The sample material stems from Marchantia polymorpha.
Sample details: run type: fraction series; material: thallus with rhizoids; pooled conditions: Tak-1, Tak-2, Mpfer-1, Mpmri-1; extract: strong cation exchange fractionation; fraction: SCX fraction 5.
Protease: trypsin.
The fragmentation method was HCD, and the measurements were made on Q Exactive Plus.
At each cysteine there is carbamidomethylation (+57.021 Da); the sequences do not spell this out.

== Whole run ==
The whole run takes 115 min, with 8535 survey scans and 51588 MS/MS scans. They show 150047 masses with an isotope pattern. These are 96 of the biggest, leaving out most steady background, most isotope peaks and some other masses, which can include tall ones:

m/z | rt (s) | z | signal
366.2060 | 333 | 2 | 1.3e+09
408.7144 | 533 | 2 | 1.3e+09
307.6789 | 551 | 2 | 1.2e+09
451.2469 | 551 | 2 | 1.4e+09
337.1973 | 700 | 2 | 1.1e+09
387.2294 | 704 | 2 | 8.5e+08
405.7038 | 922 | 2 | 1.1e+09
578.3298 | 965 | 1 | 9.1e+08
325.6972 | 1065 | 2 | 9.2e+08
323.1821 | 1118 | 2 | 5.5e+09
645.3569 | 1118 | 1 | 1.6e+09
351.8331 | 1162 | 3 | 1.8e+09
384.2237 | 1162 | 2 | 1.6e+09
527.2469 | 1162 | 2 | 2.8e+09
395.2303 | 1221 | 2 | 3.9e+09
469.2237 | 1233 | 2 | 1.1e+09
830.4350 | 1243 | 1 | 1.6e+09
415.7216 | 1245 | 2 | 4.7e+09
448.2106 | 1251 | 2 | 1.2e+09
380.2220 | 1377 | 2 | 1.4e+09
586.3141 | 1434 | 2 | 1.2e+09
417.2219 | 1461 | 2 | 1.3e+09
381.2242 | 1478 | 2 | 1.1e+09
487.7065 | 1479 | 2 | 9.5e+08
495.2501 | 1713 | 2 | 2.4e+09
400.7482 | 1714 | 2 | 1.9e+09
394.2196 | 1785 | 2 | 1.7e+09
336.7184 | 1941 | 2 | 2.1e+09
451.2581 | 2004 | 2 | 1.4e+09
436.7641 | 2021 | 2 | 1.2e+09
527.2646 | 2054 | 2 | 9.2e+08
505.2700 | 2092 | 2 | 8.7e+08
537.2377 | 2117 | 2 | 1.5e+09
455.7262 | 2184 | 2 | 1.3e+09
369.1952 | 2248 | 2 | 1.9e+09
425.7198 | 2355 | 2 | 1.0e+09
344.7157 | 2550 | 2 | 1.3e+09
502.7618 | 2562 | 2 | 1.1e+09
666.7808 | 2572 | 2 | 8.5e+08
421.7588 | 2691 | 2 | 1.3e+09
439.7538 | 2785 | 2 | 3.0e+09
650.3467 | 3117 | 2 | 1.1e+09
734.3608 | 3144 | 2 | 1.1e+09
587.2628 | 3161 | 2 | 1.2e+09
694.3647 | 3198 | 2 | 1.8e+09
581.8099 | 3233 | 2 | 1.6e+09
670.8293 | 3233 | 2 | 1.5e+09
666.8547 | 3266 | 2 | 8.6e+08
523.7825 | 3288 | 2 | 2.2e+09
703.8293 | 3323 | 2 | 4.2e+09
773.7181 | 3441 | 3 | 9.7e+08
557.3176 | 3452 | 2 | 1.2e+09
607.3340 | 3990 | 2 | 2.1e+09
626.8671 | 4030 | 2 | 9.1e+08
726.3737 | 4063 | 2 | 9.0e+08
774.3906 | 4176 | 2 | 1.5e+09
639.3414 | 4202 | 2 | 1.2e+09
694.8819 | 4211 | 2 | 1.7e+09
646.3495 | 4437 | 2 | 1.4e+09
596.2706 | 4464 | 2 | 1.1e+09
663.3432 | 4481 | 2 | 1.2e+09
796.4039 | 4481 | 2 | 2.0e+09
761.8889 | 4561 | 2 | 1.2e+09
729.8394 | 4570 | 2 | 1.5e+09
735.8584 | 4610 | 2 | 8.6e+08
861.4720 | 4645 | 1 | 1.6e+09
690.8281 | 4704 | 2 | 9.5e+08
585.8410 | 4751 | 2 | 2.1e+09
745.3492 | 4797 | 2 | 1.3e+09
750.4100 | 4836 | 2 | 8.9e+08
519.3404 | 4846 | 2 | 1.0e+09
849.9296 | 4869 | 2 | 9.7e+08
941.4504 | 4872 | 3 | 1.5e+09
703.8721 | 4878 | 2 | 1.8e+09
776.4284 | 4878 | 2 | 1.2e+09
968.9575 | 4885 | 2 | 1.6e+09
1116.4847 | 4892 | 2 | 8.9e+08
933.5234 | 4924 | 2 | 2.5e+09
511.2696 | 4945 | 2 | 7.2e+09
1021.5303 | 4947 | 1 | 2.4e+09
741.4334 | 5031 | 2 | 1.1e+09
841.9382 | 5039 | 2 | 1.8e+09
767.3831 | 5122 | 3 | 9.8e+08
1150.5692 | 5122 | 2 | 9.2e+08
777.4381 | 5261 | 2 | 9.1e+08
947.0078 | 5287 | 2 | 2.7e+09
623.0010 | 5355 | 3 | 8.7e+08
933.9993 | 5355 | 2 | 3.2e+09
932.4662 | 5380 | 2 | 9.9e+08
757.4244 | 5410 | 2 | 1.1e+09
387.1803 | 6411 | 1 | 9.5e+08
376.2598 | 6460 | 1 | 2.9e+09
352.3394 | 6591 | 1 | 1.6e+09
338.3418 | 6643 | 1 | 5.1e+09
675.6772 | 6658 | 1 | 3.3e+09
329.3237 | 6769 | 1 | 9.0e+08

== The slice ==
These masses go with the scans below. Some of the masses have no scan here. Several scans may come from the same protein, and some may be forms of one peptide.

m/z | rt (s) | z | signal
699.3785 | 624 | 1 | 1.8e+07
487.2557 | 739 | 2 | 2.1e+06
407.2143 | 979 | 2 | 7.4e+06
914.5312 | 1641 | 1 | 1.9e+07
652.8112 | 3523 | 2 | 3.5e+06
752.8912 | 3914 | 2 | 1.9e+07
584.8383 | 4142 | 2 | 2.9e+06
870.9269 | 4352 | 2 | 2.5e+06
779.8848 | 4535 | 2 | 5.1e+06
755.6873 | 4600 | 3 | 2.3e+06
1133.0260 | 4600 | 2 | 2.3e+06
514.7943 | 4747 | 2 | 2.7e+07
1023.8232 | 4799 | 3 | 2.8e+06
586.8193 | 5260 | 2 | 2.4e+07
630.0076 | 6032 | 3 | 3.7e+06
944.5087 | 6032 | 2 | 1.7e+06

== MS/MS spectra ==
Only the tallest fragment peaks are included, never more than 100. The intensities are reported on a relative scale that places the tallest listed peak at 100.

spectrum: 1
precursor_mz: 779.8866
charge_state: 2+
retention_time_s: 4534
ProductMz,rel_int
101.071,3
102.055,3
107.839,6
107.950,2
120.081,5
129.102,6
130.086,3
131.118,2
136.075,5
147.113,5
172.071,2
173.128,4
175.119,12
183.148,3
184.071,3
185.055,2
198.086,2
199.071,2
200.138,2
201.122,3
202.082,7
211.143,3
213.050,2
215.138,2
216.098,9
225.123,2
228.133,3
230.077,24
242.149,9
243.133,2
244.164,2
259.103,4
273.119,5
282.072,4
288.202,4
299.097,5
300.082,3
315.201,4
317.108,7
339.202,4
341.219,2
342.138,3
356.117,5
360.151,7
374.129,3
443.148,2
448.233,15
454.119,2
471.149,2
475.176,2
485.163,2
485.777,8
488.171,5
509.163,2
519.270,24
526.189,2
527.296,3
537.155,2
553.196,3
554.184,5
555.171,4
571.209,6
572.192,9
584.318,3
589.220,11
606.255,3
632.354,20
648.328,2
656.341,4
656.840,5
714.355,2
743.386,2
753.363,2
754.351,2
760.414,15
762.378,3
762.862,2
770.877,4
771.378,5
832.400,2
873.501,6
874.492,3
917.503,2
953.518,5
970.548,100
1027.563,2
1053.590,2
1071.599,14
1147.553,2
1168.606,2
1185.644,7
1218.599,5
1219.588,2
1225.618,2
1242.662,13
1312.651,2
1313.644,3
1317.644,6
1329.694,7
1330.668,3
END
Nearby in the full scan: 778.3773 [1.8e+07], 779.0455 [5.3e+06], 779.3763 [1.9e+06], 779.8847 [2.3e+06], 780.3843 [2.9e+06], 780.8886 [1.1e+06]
Top hit: NDSGNTPLQLACLR
Match probability: 99%
Explained peaks: 101.071 = immonium Q, 172.071 = internal GN, 175.119 = y1, 183.148 = internal PL-CO, 198.086 = internal NT-H2O, 202.082 = a2, 211.143 = internal PL, 213.050 = b2-NH3, 216.098 = internal NT, 230.077 = b2, 242.149 = internal LQ, 259.103 = internal SGN, 273.119 = internal GNT, 288.202 = y2, 299.097 = b3-H2O, 300.082 = b3-NH3, 317.108 = b3, 339.202 = internal PLQ, 356.117 = b4-H2O, 360.151 = internal SGNT, 374.129 = b4, 448.233 = y3, 471.149 = b5-NH3, 485.777 = y8(2+), 488.171 = b5, 519.270 = y4, 527.296 = y9-H2O(2+), 571.209 = b6-H2O, 572.192 = b6-NH3, 584.318 = y10-H2O(2+), 589.220 = b6, 632.354 = y5, 656.341 = y12-H2O(2+), 656.840 = y12-NH3(2+), 714.355 = y13-NH3(2+), 743.386 = y6-NH3, 760.414 = y6, 770.877 = p-H2O(2+), 771.378 = p-NH3(2+), 873.501 = y7, 953.518 = y8-NH3, 970.548 = y8, 1053.590 = y9-H2O, 1071.599 = y9, 1168.606 = y10-NH3, 1185.644 = y10, 1242.662 = y11, 1329.694 = y12

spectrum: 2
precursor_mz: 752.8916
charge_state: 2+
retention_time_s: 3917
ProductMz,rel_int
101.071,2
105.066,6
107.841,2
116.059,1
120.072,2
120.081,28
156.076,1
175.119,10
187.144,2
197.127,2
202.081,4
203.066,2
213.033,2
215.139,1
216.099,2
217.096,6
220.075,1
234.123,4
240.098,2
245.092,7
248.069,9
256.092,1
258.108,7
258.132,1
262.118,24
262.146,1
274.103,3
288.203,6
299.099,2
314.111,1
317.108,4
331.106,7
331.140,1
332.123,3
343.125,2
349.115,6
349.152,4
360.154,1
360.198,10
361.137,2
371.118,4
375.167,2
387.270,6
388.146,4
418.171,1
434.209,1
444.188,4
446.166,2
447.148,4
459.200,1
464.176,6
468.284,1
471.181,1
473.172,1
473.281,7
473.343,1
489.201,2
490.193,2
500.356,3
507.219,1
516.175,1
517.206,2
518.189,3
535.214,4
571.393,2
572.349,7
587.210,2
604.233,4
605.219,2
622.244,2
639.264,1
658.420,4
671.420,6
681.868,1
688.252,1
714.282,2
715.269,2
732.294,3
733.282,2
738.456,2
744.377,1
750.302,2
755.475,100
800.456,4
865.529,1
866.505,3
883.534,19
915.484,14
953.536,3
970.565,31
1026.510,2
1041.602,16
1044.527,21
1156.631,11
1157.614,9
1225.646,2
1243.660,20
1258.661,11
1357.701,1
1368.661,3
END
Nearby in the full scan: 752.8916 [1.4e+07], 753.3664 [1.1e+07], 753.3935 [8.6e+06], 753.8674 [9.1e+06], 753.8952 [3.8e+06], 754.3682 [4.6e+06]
Top hit: FNSDASQPSALVIR
Match probability: 99%
Explained peaks: 101.071 = immonium Q, 120.081 = immonium F, 175.119 = y1, 202.081 = internal NS, 203.066 = internal SD, 216.099 = internal SQ, 234.123 = a2, 245.092 = b2-NH3, 256.092 = internal SDA-H2O, 262.118 = b2, 274.103 = internal SDA, 288.203 = y2, 299.099 = internal NSD-H2O, 317.108 = internal NSD, 331.140 = b3-H2O, 332.123 = b3-NH3, 349.152 = b3, 361.137 = internal SDAS, 387.270 = y3, 388.146 = internal NSDA, 446.166 = b4-H2O, 447.148 = b4-NH3, 464.176 = b4, 468.284 = internal PSALV, 500.356 = y4, 507.219 = a5, 517.206 = b5-H2O, 518.189 = b5-NH3, 535.214 = b5, 571.393 = y5, 604.233 = b6-H2O, 605.219 = b6-NH3, 622.244 = b6, 658.420 = y6, 732.294 = b7-H2O, 733.282 = b7-NH3, 738.456 = y7-NH3, 744.377 = p-NH3(2+), 750.302 = b7, 755.475 = y7, 865.529 = y8-H2O, 866.505 = y8-NH3, 883.534 = y8, 953.536 = y9-NH3, 970.565 = y9, 1041.602 = y10, 1156.631 = y11, 1225.646 = y12-H2O, 1243.660 = y12, 1357.701 = y13
Another precursor seems to contribute: SCTIEDEVVIGQR, charge 2, m/z 753.37; its peaks: 248.069 = b2, 349.115 = b3, 360.198 = y3, 473.281 = y4, 572.349 = y5, 671.420 = y6, 800.456 = y7, 915.484 = y8, 1044.527 = y9, 1157.614 = y10, 1258.661 = y11

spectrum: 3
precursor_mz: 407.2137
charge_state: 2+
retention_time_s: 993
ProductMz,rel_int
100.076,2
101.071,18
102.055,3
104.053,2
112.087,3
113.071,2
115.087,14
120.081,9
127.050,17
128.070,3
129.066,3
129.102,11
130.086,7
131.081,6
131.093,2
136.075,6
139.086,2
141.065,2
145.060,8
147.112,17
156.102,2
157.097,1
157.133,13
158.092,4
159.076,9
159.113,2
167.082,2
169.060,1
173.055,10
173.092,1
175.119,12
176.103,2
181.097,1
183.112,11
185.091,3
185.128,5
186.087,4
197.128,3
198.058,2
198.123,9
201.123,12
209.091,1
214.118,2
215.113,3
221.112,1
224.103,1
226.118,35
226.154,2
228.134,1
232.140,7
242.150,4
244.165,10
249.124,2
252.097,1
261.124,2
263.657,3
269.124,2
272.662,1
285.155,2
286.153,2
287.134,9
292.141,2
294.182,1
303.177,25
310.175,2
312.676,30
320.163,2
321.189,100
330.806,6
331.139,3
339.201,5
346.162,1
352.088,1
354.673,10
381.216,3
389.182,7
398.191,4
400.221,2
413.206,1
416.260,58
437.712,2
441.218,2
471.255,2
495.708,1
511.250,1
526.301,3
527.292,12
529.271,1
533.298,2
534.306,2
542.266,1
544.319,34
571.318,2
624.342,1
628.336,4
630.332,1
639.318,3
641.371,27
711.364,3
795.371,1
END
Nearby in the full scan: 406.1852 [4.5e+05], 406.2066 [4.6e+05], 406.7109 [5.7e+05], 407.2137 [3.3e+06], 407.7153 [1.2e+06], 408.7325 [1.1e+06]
Top hit: GDPQLAGR
Match probability: 99%
Explained peaks: 101.071 = immonium Q, 112.087 = immonium R-NH3, 129.066 = internal AG, 145.060 = a2, 157.133 = internal LA-CO, 158.092 = y1-NH3, 173.055 = b2, 175.119 = y1, 185.128 = internal LA, 198.123 = internal PQ-CO, 215.113 = y2-NH3, 226.118 = internal PQ, 232.140 = y2, 242.150 = internal QL, 252.097 = b3-H2O, 272.662 = y5(2+), 286.153 = y3-NH3, 303.177 = y3, 312.676 = y6-NH3(2+), 321.189 = y6(2+), 339.201 = internal PQL, 416.260 = y4, 511.250 = b5, 527.292 = y5-NH3, 544.319 = y5, 624.342 = y6-NH3, 641.371 = y6

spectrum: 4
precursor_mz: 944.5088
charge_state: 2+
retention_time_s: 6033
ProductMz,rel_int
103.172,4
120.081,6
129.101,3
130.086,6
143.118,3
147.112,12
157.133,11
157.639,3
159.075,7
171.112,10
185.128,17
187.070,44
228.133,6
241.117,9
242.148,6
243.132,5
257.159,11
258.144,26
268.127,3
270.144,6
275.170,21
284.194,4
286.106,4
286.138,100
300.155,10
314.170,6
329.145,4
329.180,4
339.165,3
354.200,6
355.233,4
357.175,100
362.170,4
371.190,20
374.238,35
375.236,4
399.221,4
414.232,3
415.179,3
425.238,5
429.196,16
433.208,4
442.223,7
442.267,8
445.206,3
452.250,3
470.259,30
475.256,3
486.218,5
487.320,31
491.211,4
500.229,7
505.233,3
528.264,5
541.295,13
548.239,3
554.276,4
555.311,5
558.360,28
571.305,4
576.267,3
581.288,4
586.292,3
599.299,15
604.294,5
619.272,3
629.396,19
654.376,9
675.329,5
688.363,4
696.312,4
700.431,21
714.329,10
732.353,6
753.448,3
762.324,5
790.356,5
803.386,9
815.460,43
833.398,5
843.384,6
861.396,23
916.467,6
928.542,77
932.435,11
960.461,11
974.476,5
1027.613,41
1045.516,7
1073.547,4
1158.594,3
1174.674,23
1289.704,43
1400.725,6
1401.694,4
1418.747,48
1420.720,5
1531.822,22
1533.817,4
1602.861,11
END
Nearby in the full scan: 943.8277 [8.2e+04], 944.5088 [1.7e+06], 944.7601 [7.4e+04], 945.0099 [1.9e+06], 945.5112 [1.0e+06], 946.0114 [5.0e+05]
Top hit: DAVALEDFVIDAAALVQK
Match probability: 99%
Explained peaks: 120.081 = immonium F, 129.101 = y1-H2O, 130.086 = y1-NH3, 143.118 = internal AV-CO, 147.112 = y1, 157.133 = internal AL-CO, 159.075 = a2, 171.112 = internal AV, 185.128 = internal AL, 187.070 = b2, 228.133 = internal VQ, 242.148 = internal AVA, 243.132 = internal LE, 257.159 = y2-H2O, 258.144 = a3, 268.127 = b3-H2O, 275.170 = y2, 284.194 = internal VAL, 286.138 = b3, 300.155 = internal IDA, 314.170 = internal ALE, 329.145 = internal DAAA, 329.180 = a4, 339.165 = b4-H2O, 355.233 = internal AVAL, 357.175 = b4, 362.170 = internal DFV, 371.190 = internal IDAA, 374.238 = y3, 399.221 = internal VIDA, 429.196 = internal ALED, 442.267 = a5, 452.250 = b5-H2O, 470.259 = b5, 475.256 = internal DFVI, 487.320 = y4, 491.211 = internal EDFV, 558.360 = y5, 571.305 = a6, 581.288 = b6-H2O, 599.299 = b6, 629.396 = y6, 696.312 = b7-H2O, 700.431 = y7, 714.329 = b7, 815.460 = y8, 833.398 = a8, 843.384 = b8-H2O, 861.396 = b8, 928.542 = y9, 960.461 = b9, 1027.613 = y10, 1073.547 = b10, 1174.674 = y11, 1289.704 = y12, 1400.725 = y13-H2O, 1401.694 = b14, 1418.747 = y13, 1531.822 = y14, 1602.861 = y15

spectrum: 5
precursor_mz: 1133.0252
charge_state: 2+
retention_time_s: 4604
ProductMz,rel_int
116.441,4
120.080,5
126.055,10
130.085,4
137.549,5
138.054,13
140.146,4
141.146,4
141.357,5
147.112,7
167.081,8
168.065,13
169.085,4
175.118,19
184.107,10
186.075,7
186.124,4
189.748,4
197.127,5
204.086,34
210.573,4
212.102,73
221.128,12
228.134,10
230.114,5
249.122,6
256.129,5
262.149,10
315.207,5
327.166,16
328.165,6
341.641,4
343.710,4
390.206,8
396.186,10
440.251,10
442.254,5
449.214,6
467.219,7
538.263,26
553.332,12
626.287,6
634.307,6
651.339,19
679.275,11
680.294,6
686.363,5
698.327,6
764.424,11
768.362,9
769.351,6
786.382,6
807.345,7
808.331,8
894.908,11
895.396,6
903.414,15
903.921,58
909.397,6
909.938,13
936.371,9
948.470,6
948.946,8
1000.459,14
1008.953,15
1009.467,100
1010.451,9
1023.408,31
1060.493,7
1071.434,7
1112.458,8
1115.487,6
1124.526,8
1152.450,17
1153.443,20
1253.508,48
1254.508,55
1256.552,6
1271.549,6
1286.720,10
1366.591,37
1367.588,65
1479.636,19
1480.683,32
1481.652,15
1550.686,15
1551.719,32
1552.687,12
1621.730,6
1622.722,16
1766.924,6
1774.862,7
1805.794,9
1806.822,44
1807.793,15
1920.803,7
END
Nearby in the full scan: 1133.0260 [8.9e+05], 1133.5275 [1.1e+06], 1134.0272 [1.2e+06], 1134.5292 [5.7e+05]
Top hit: FTPNPSAAILTESEQCEQSR
Match probability: 99%
Explained peaks: 120.080 = immonium F, 175.118 = y1, 212.102 = internal SAA-H2O, 221.128 = a2, 230.114 = internal SAA, 249.122 = b2, 256.129 = internal PSA, 262.149 = y2, 327.166 = internal PSAA, 328.165 = b3-H2O, 390.206 = y3, 396.186 = internal PNPS, 440.251 = internal PSAAI, 467.219 = internal PNPSA, 553.332 = internal PSAAIL, 626.287 = b6-H2O, 679.275 = y5, 698.327 = b7-NH3, 768.362 = b8-H2O, 769.351 = b8-NH3, 786.382 = b8, 807.345 = y6, 894.908 = y16-NH3(2+), 903.414 = y16(2+), 936.371 = y7, 1000.459 = y18-NH3(2+), 1008.953 = y18(2+), 1023.408 = y8, 1124.526 = p-NH3(2+), 1152.450 = y9, 1153.443 = y9 isotope, 1253.508 = y10, 1254.508 = y10 isotope, 1366.591 = y11, 1479.636 = y12, 1550.686 = y13, 1621.730 = y14, 1805.794 = y16

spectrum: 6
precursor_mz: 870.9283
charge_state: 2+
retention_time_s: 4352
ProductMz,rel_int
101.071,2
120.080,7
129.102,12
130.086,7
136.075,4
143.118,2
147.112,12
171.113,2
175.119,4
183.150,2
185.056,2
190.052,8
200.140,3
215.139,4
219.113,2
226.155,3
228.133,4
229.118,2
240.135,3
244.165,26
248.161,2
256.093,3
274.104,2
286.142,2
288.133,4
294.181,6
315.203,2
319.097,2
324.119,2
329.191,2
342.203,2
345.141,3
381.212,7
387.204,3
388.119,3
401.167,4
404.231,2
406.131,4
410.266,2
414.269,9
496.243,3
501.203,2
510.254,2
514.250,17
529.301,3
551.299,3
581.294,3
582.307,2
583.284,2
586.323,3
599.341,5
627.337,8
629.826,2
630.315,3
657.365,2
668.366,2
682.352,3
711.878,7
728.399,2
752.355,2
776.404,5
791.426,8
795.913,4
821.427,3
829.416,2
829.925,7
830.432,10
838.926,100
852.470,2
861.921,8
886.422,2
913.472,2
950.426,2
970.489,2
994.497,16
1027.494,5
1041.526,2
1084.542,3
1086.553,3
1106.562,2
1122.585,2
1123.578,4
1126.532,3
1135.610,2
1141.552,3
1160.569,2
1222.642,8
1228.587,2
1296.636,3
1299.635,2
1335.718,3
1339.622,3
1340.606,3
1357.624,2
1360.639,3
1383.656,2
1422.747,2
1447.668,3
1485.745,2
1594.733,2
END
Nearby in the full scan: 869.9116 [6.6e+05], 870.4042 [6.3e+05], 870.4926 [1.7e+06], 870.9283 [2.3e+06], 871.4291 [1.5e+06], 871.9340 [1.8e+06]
Top hit: [+42.0106]-M[+15.9949]ESLSSTRPLAESFK
Match probability: 99%
Explained peaks: 120.080 = immonium F, 129.102 = y1-H2O, 130.086 = y1-NH3, 147.112 = y1, 190.052 = b1, 294.181 = y2, 319.097 = b2, 381.212 = y3, 388.119 = b3-H2O, 406.131 = b3, 501.203 = b4-H2O, 510.254 = y4, 581.294 = y5, 668.366 = y12(2+), 711.878 = y13(2+), 776.404 = y14(2+), 791.426 = y7, 838.926 = p-CH4SO(2+), 861.921 = p-H2O(2+), 886.422 = b8-CH4SO, 950.426 = b8, 1135.610 = y10, 1160.569 = b10, 1222.642 = y11, 1296.636 = b12-CH4SO, 1335.718 = y12, 1360.639 = b12, 1422.747 = y13, 1447.668 = b13, 1594.733 = b14

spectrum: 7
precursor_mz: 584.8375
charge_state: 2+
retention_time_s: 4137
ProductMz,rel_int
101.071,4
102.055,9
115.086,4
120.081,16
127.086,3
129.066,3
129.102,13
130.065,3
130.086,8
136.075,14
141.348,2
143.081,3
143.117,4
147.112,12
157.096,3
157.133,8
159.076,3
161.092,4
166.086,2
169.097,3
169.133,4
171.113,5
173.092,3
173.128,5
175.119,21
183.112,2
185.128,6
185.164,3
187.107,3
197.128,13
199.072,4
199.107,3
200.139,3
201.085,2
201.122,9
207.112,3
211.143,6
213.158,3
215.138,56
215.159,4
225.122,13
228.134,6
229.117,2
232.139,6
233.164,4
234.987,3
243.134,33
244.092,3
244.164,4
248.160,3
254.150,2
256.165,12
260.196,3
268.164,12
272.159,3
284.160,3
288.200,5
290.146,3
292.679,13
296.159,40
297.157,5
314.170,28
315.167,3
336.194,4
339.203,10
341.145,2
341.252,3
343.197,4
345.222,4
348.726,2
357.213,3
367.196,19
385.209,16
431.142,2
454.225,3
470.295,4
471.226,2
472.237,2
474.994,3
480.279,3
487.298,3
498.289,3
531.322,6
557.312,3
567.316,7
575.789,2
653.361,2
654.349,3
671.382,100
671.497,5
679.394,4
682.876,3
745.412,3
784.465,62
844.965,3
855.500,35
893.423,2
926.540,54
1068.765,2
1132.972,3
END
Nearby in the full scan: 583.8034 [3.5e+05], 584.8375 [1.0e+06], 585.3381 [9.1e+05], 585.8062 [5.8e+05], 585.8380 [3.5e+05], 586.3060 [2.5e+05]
Top hit: ELAALSPAQLR
Match probability: 99%
Explained peaks: 101.071 = immonium Q, 102.055 = a1, 115.086 = internal AA-CO, 143.081 = internal AA, 157.133 = internal LA-CO, 169.097 = internal PA, 173.128 = internal LS-CO, 175.119 = y1, 183.112 = internal LS-H2O, 185.128 = internal LA, 201.122 = internal LS, 215.138 = a2, 225.122 = b2-H2O, 243.134 = b2, 254.150 = internal ALS-H2O, 256.165 = internal LAA, 272.159 = internal ALS, 288.200 = y2, 292.679 = y5(2+), 296.159 = b3-H2O, 297.157 = internal PAQ, 314.170 = b3, 336.194 = y6(2+), 343.197 = internal AALS, 357.213 = a4, 367.196 = b4-H2O, 385.209 = b4, 470.295 = a5, 480.279 = b5-H2O, 487.298 = y4, 498.289 = b5, 567.316 = b6-H2O, 654.349 = y6-NH3, 671.382 = y6, 784.465 = y7, 855.500 = y8, 926.540 = y9

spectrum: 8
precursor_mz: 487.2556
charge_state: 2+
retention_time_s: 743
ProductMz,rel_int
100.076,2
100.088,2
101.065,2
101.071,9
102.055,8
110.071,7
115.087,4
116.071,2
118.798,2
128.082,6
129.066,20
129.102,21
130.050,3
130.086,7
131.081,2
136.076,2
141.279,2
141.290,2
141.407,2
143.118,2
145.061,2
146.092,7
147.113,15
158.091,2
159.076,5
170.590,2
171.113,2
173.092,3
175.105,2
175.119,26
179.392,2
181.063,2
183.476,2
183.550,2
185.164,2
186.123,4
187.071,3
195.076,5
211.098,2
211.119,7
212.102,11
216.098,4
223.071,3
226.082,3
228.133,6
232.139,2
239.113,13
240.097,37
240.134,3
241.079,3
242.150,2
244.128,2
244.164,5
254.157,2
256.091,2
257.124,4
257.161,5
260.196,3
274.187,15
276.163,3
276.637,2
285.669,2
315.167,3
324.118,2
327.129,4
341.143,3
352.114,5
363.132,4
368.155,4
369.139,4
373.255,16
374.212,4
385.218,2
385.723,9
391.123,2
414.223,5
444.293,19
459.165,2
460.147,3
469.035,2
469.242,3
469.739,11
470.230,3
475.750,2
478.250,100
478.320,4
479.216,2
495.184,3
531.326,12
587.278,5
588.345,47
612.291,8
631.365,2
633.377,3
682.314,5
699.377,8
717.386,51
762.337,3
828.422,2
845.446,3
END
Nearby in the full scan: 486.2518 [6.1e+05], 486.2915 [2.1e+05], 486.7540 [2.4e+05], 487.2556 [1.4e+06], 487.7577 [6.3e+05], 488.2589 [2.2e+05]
Top hit: QQEGSAVVR
Match probability: 99%
Explained peaks: 101.071 = a1, 102.055 = immonium E, 131.081 = internal SA-CO, 143.118 = internal AV-CO, 145.061 = internal GS, 158.091 = y1-NH3, 159.076 = internal SA, 171.113 = internal AV, 175.119 = y1, 187.071 = internal EG, 216.098 = internal GSA, 239.113 = b2-H2O, 240.097 = b2-NH3, 257.124 = b2, 257.161 = y2-NH3, 274.187 = y2, 285.669 = y6-H2O(2+), 315.167 = internal GSAV, 368.155 = b3-H2O, 369.139 = b3-NH3, 373.255 = y3, 414.223 = y8-H2O(2+), 444.293 = y4, 478.250 = p-H2O(2+), 531.326 = y5, 588.345 = y6, 682.314 = b7-H2O, 699.377 = y7-H2O, 717.386 = y7, 828.422 = y8-NH3, 845.446 = y8

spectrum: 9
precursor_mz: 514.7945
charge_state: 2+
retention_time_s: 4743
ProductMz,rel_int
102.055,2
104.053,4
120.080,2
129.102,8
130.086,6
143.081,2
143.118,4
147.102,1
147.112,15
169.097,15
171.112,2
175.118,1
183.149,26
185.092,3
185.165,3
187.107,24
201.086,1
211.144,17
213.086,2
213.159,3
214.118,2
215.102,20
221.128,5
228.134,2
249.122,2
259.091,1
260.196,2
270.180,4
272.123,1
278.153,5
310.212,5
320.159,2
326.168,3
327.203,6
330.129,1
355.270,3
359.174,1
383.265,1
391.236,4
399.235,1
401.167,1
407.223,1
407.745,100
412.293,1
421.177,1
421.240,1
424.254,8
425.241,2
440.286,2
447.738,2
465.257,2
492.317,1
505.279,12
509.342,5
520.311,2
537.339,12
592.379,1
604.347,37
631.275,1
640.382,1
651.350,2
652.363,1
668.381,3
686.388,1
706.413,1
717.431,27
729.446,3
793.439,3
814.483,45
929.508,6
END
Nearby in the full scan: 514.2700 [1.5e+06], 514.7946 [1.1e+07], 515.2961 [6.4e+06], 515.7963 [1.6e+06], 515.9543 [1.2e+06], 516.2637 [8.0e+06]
Top hit: VDPLVNLMK
Match probability: 99%
Explained peaks: 104.053 = immonium M, 129.102 = y1-H2O, 130.086 = y1-NH3, 147.112 = y1, 183.149 = internal PL-CO, 185.092 = internal DP-CO, 185.165 = internal LV-CO, 187.107 = a2, 211.144 = internal PL, 213.086 = internal DP, 213.159 = internal LV, 214.118 = internal VN, 215.102 = b2, 228.134 = internal NL, 278.153 = y2, 310.212 = internal PLV, 326.168 = internal DPL, 327.203 = internal LVN, 359.174 = internal NLM, 391.236 = y3, 399.235 = y7-NH3(2+), 407.745 = y7(2+), 424.254 = internal PLVN, 425.241 = b4, 440.286 = internal LVNL, 465.257 = y8(2+), 505.279 = y4, 537.339 = internal PLVNL, 604.347 = y5, 668.381 = internal PLVNLM, 717.431 = y6, 814.483 = y7, 929.508 = y8

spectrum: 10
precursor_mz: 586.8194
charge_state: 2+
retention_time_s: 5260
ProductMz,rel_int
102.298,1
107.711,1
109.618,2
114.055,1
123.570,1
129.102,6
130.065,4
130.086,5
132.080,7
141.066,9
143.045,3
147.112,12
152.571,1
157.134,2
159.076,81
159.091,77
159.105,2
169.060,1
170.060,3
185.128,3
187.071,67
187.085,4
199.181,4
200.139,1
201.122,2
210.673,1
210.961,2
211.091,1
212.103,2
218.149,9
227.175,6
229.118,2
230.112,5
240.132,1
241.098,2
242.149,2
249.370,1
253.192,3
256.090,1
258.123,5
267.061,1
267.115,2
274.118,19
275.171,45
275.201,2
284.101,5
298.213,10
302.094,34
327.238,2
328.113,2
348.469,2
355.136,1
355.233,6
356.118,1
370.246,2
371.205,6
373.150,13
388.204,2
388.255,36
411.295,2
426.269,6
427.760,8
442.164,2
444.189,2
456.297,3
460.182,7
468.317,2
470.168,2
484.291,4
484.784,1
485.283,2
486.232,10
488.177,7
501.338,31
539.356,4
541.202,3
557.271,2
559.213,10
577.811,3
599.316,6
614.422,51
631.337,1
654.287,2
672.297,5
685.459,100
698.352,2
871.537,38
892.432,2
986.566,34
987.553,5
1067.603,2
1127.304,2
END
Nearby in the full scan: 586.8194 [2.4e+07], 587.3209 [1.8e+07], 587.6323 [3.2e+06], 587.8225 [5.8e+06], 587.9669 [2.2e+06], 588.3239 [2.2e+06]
Top hit: DADWALLIGAK
Match probability: 90%
Explained peaks: 129.102 = y1-H2O, 130.086 = y1-NH3, 147.112 = y1, 157.134 = internal AL-CO, 159.076 = a2, 159.091 = immonium W, 169.060 = b2-H2O, 185.128 = internal AL, 187.071 = b2, 199.181 = internal LL-CO, 200.139 = y2-H2O, 201.122 = y2-NH3, 218.149 = y2, 227.175 = internal LL, 242.149 = internal IGA, 258.123 = internal WA, 275.171 = y3, 298.213 = internal ALL, 302.094 = b3, 355.233 = internal LIGA, 370.246 = y4-H2O, 371.205 = internal WAL, 373.150 = internal ADW, 388.255 = y4, 411.295 = internal ALLI, 427.760 = y8-NH3(2+), 444.189 = internal ADWA, 460.182 = a4, 470.168 = b4-H2O, 484.291 = internal WALL, 484.784 = y9-H2O(2+), 485.283 = y9-H2O(2+) isotope, 486.232 = internal DWAL, 488.177 = b4, 501.338 = y5, 541.202 = b5-H2O, 559.213 = b5, 577.811 = p-H2O(2+), 614.422 = y6, 654.287 = b6-H2O, 672.297 = b6, 685.459 = y7, 871.537 = y8, 986.566 = y9

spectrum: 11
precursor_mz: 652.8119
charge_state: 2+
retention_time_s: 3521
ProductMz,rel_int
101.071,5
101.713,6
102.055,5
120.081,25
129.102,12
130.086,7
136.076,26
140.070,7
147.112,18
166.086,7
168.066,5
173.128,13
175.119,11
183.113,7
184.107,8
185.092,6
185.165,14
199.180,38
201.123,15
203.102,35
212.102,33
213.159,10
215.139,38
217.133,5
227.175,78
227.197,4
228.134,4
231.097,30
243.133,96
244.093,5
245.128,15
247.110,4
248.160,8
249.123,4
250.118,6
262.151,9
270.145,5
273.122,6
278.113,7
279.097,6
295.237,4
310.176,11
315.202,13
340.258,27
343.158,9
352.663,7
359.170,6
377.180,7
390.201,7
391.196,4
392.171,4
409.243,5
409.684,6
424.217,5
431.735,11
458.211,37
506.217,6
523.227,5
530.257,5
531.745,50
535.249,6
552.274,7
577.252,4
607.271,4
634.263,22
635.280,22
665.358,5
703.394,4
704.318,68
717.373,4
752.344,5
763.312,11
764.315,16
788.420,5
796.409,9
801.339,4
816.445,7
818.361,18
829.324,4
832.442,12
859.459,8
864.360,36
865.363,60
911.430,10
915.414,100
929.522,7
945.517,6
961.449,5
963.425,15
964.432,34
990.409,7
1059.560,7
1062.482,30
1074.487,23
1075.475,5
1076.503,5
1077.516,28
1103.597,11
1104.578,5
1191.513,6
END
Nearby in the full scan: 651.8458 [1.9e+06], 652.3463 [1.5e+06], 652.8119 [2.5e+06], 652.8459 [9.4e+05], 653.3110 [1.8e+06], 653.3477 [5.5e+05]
Top hit: IEFPNPSEESR
Match probability: 99%
Explained peaks: 102.055 = immonium E, 120.081 = immonium F, 175.119 = y1, 215.139 = a2, 243.133 = b2, 262.151 = y2, 352.663 = y6(2+), 359.170 = internal FPN, 390.201 = b3, 391.196 = y3, 409.684 = y7(2+), 458.211 = y8(2+), 523.227 = y9-NH3(2+), 531.745 = y9(2+), 607.271 = y5, 704.318 = y6, 801.339 = y7-NH3, 818.361 = y7, 915.414 = y8, 1062.482 = y9
Another precursor seems to contribute: LLLVTEGANGCR, charge 2, m/z 651.85; its peaks: 227.175 = b2, 340.258 = b3, 392.171 = y3, 577.252 = y5, 763.312 = y7, 864.360 = y8, 963.425 = y9

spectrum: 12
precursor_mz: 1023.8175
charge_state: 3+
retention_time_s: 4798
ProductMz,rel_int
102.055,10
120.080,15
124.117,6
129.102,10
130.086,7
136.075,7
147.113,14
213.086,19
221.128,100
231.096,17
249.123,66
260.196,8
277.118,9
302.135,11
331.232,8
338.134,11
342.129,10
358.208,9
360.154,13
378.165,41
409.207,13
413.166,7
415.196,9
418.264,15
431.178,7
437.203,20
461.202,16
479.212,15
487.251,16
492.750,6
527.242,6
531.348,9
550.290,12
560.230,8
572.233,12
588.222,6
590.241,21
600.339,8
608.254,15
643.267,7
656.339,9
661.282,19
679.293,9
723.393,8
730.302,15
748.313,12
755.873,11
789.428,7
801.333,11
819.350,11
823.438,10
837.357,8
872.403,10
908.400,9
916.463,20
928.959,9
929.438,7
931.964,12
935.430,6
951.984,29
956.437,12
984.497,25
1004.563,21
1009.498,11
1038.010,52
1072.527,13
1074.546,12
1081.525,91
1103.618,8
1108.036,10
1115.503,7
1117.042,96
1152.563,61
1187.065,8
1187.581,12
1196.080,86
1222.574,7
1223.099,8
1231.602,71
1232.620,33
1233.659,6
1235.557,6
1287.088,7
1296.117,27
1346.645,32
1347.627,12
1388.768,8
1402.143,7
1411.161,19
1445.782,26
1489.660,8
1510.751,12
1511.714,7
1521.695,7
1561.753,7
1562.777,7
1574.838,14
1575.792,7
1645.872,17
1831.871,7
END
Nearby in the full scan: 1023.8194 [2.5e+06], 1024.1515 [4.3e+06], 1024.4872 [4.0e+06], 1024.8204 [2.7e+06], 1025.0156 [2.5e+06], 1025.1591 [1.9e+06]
Top hit: TFETEASAASGDAGEAEGGVEVSKEELSALK
Match probability: 99%
Explained peaks: 102.055 = immonium E, 120.080 = immonium F, 129.102 = y1-H2O, 130.086 = y1-NH3, 147.113 = y1, 213.086 = internal ET-H2O, 221.128 = a2, 231.096 = internal ET, 249.123 = b2, 260.196 = y2, 277.118 = internal FE, 302.135 = internal TEA, 331.232 = y3, 360.154 = b3-H2O, 378.165 = b3, 418.264 = y4, 431.178 = internal ETEA, 461.202 = b4-H2O, 479.212 = b4, 531.348 = y5, 590.241 = b5-H2O, 608.254 = b5, 661.282 = b6-H2O, 679.293 = b6, 723.393 = y14(2+), 748.313 = b7-H2O, 789.428 = y7, 819.350 = b8-H2O, 823.438 = y16(2+), 837.357 = b8, 908.400 = b9, 916.463 = y18(2+), 951.984 = y19(2+), 1004.563 = y9, 1009.498 = y20(2+), 1038.010 = y21(2+), 1072.527 = y22-H2O(2+), 1081.525 = y22(2+), 1103.618 = y10, 1108.036 = y23-H2O(2+), 1117.042 = y23(2+), 1152.563 = y24(2+), 1187.065 = y25-H2O(2+), 1196.080 = y25(2+), 1222.574 = y26-H2O(2+), 1223.099 = y26-NH3(2+), 1231.602 = y26(2+), 1296.117 = y27(2+), 1346.645 = y28(2+), 1388.768 = y13, 1402.143 = y29-H2O(2+), 1411.161 = y29(2+), 1445.782 = y14, 1574.838 = y15, 1645.872 = y16

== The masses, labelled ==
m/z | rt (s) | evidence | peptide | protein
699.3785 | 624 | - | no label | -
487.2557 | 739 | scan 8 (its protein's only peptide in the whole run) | QQEGSAVVR | U1-type domain-containing protein (A0A176VZX1) (rests on one peptide)
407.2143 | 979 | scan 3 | GDPQLAGR | TauD/TfdA-like domain-containing protein (A0AAF6BL88)
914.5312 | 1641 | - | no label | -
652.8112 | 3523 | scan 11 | IEFPNPSEESR | AAA+ ATPase domain-containing protein (A0A176VCD4)
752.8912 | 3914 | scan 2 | FNSDASQPSALVIR | TauD/TfdA-like domain-containing protein (A0AAF6BL88)
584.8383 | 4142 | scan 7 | ELAALSPAQLR | Helicase ATP-binding domain-containing protein (A0A176VPE5)
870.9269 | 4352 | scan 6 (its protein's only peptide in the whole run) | [+42.0106]-M[+15.9949]ESLSSTRPLAESFK | Uncharacterized protein (A0A176W7D4) (rests on one peptide)
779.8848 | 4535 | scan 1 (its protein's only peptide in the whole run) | NDSGNTPLQLACLR | ABC-type xenobiotic transporter (A0A176WGJ2) (rests on one peptide)
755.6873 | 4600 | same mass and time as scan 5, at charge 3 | FTPNPSAAILTESEQCEQSR | TauD/TfdA-like domain-containing protein (A0AAF6BL88)
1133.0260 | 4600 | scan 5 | FTPNPSAAILTESEQCEQSR | TauD/TfdA-like domain-containing protein (A0AAF6BL88)
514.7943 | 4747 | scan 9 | VDPLVNLMK | AAA+ ATPase domain-containing protein (A0A176VCD4)
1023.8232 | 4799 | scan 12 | TFETEASAASGDAGEAEGGVEVSKEELSALK | Helicase ATP-binding domain-containing protein (A0A176VPE5)
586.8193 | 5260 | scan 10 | DADWALLIGAK | -
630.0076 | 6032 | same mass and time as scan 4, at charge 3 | DAVALEDFVIDAAALVQK | TauD/TfdA-like domain-containing protein (A0AAF6BL88)
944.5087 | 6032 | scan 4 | DAVALEDFVIDAAALVQK | TauD/TfdA-like domain-containing protein (A0AAF6BL88)

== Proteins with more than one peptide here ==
- Scans 2, 3, 4 and 5: 4 peptides of TauD/TfdA-like domain-containing protein (Mp_5g22780, A0AAF6BL88). These scans cover residues 86-105, 143-160, 173-186 and 292-299 of its 461 residues.
- Scans 7 and 12: 2 peptides of Helicase ATP-binding domain-containing protein (AXG93_138s1260, A0A176VPE5). These scans cover residues 1476-1486 and 1637-1667 of its 1698 residues.
- Scans 9 and 11: 2 peptides of AAA+ ATPase domain-containing protein (AXG93_1923s1250, A0A176VCD4). These scans cover residues 263-271 and 448-458 of its 539 residues.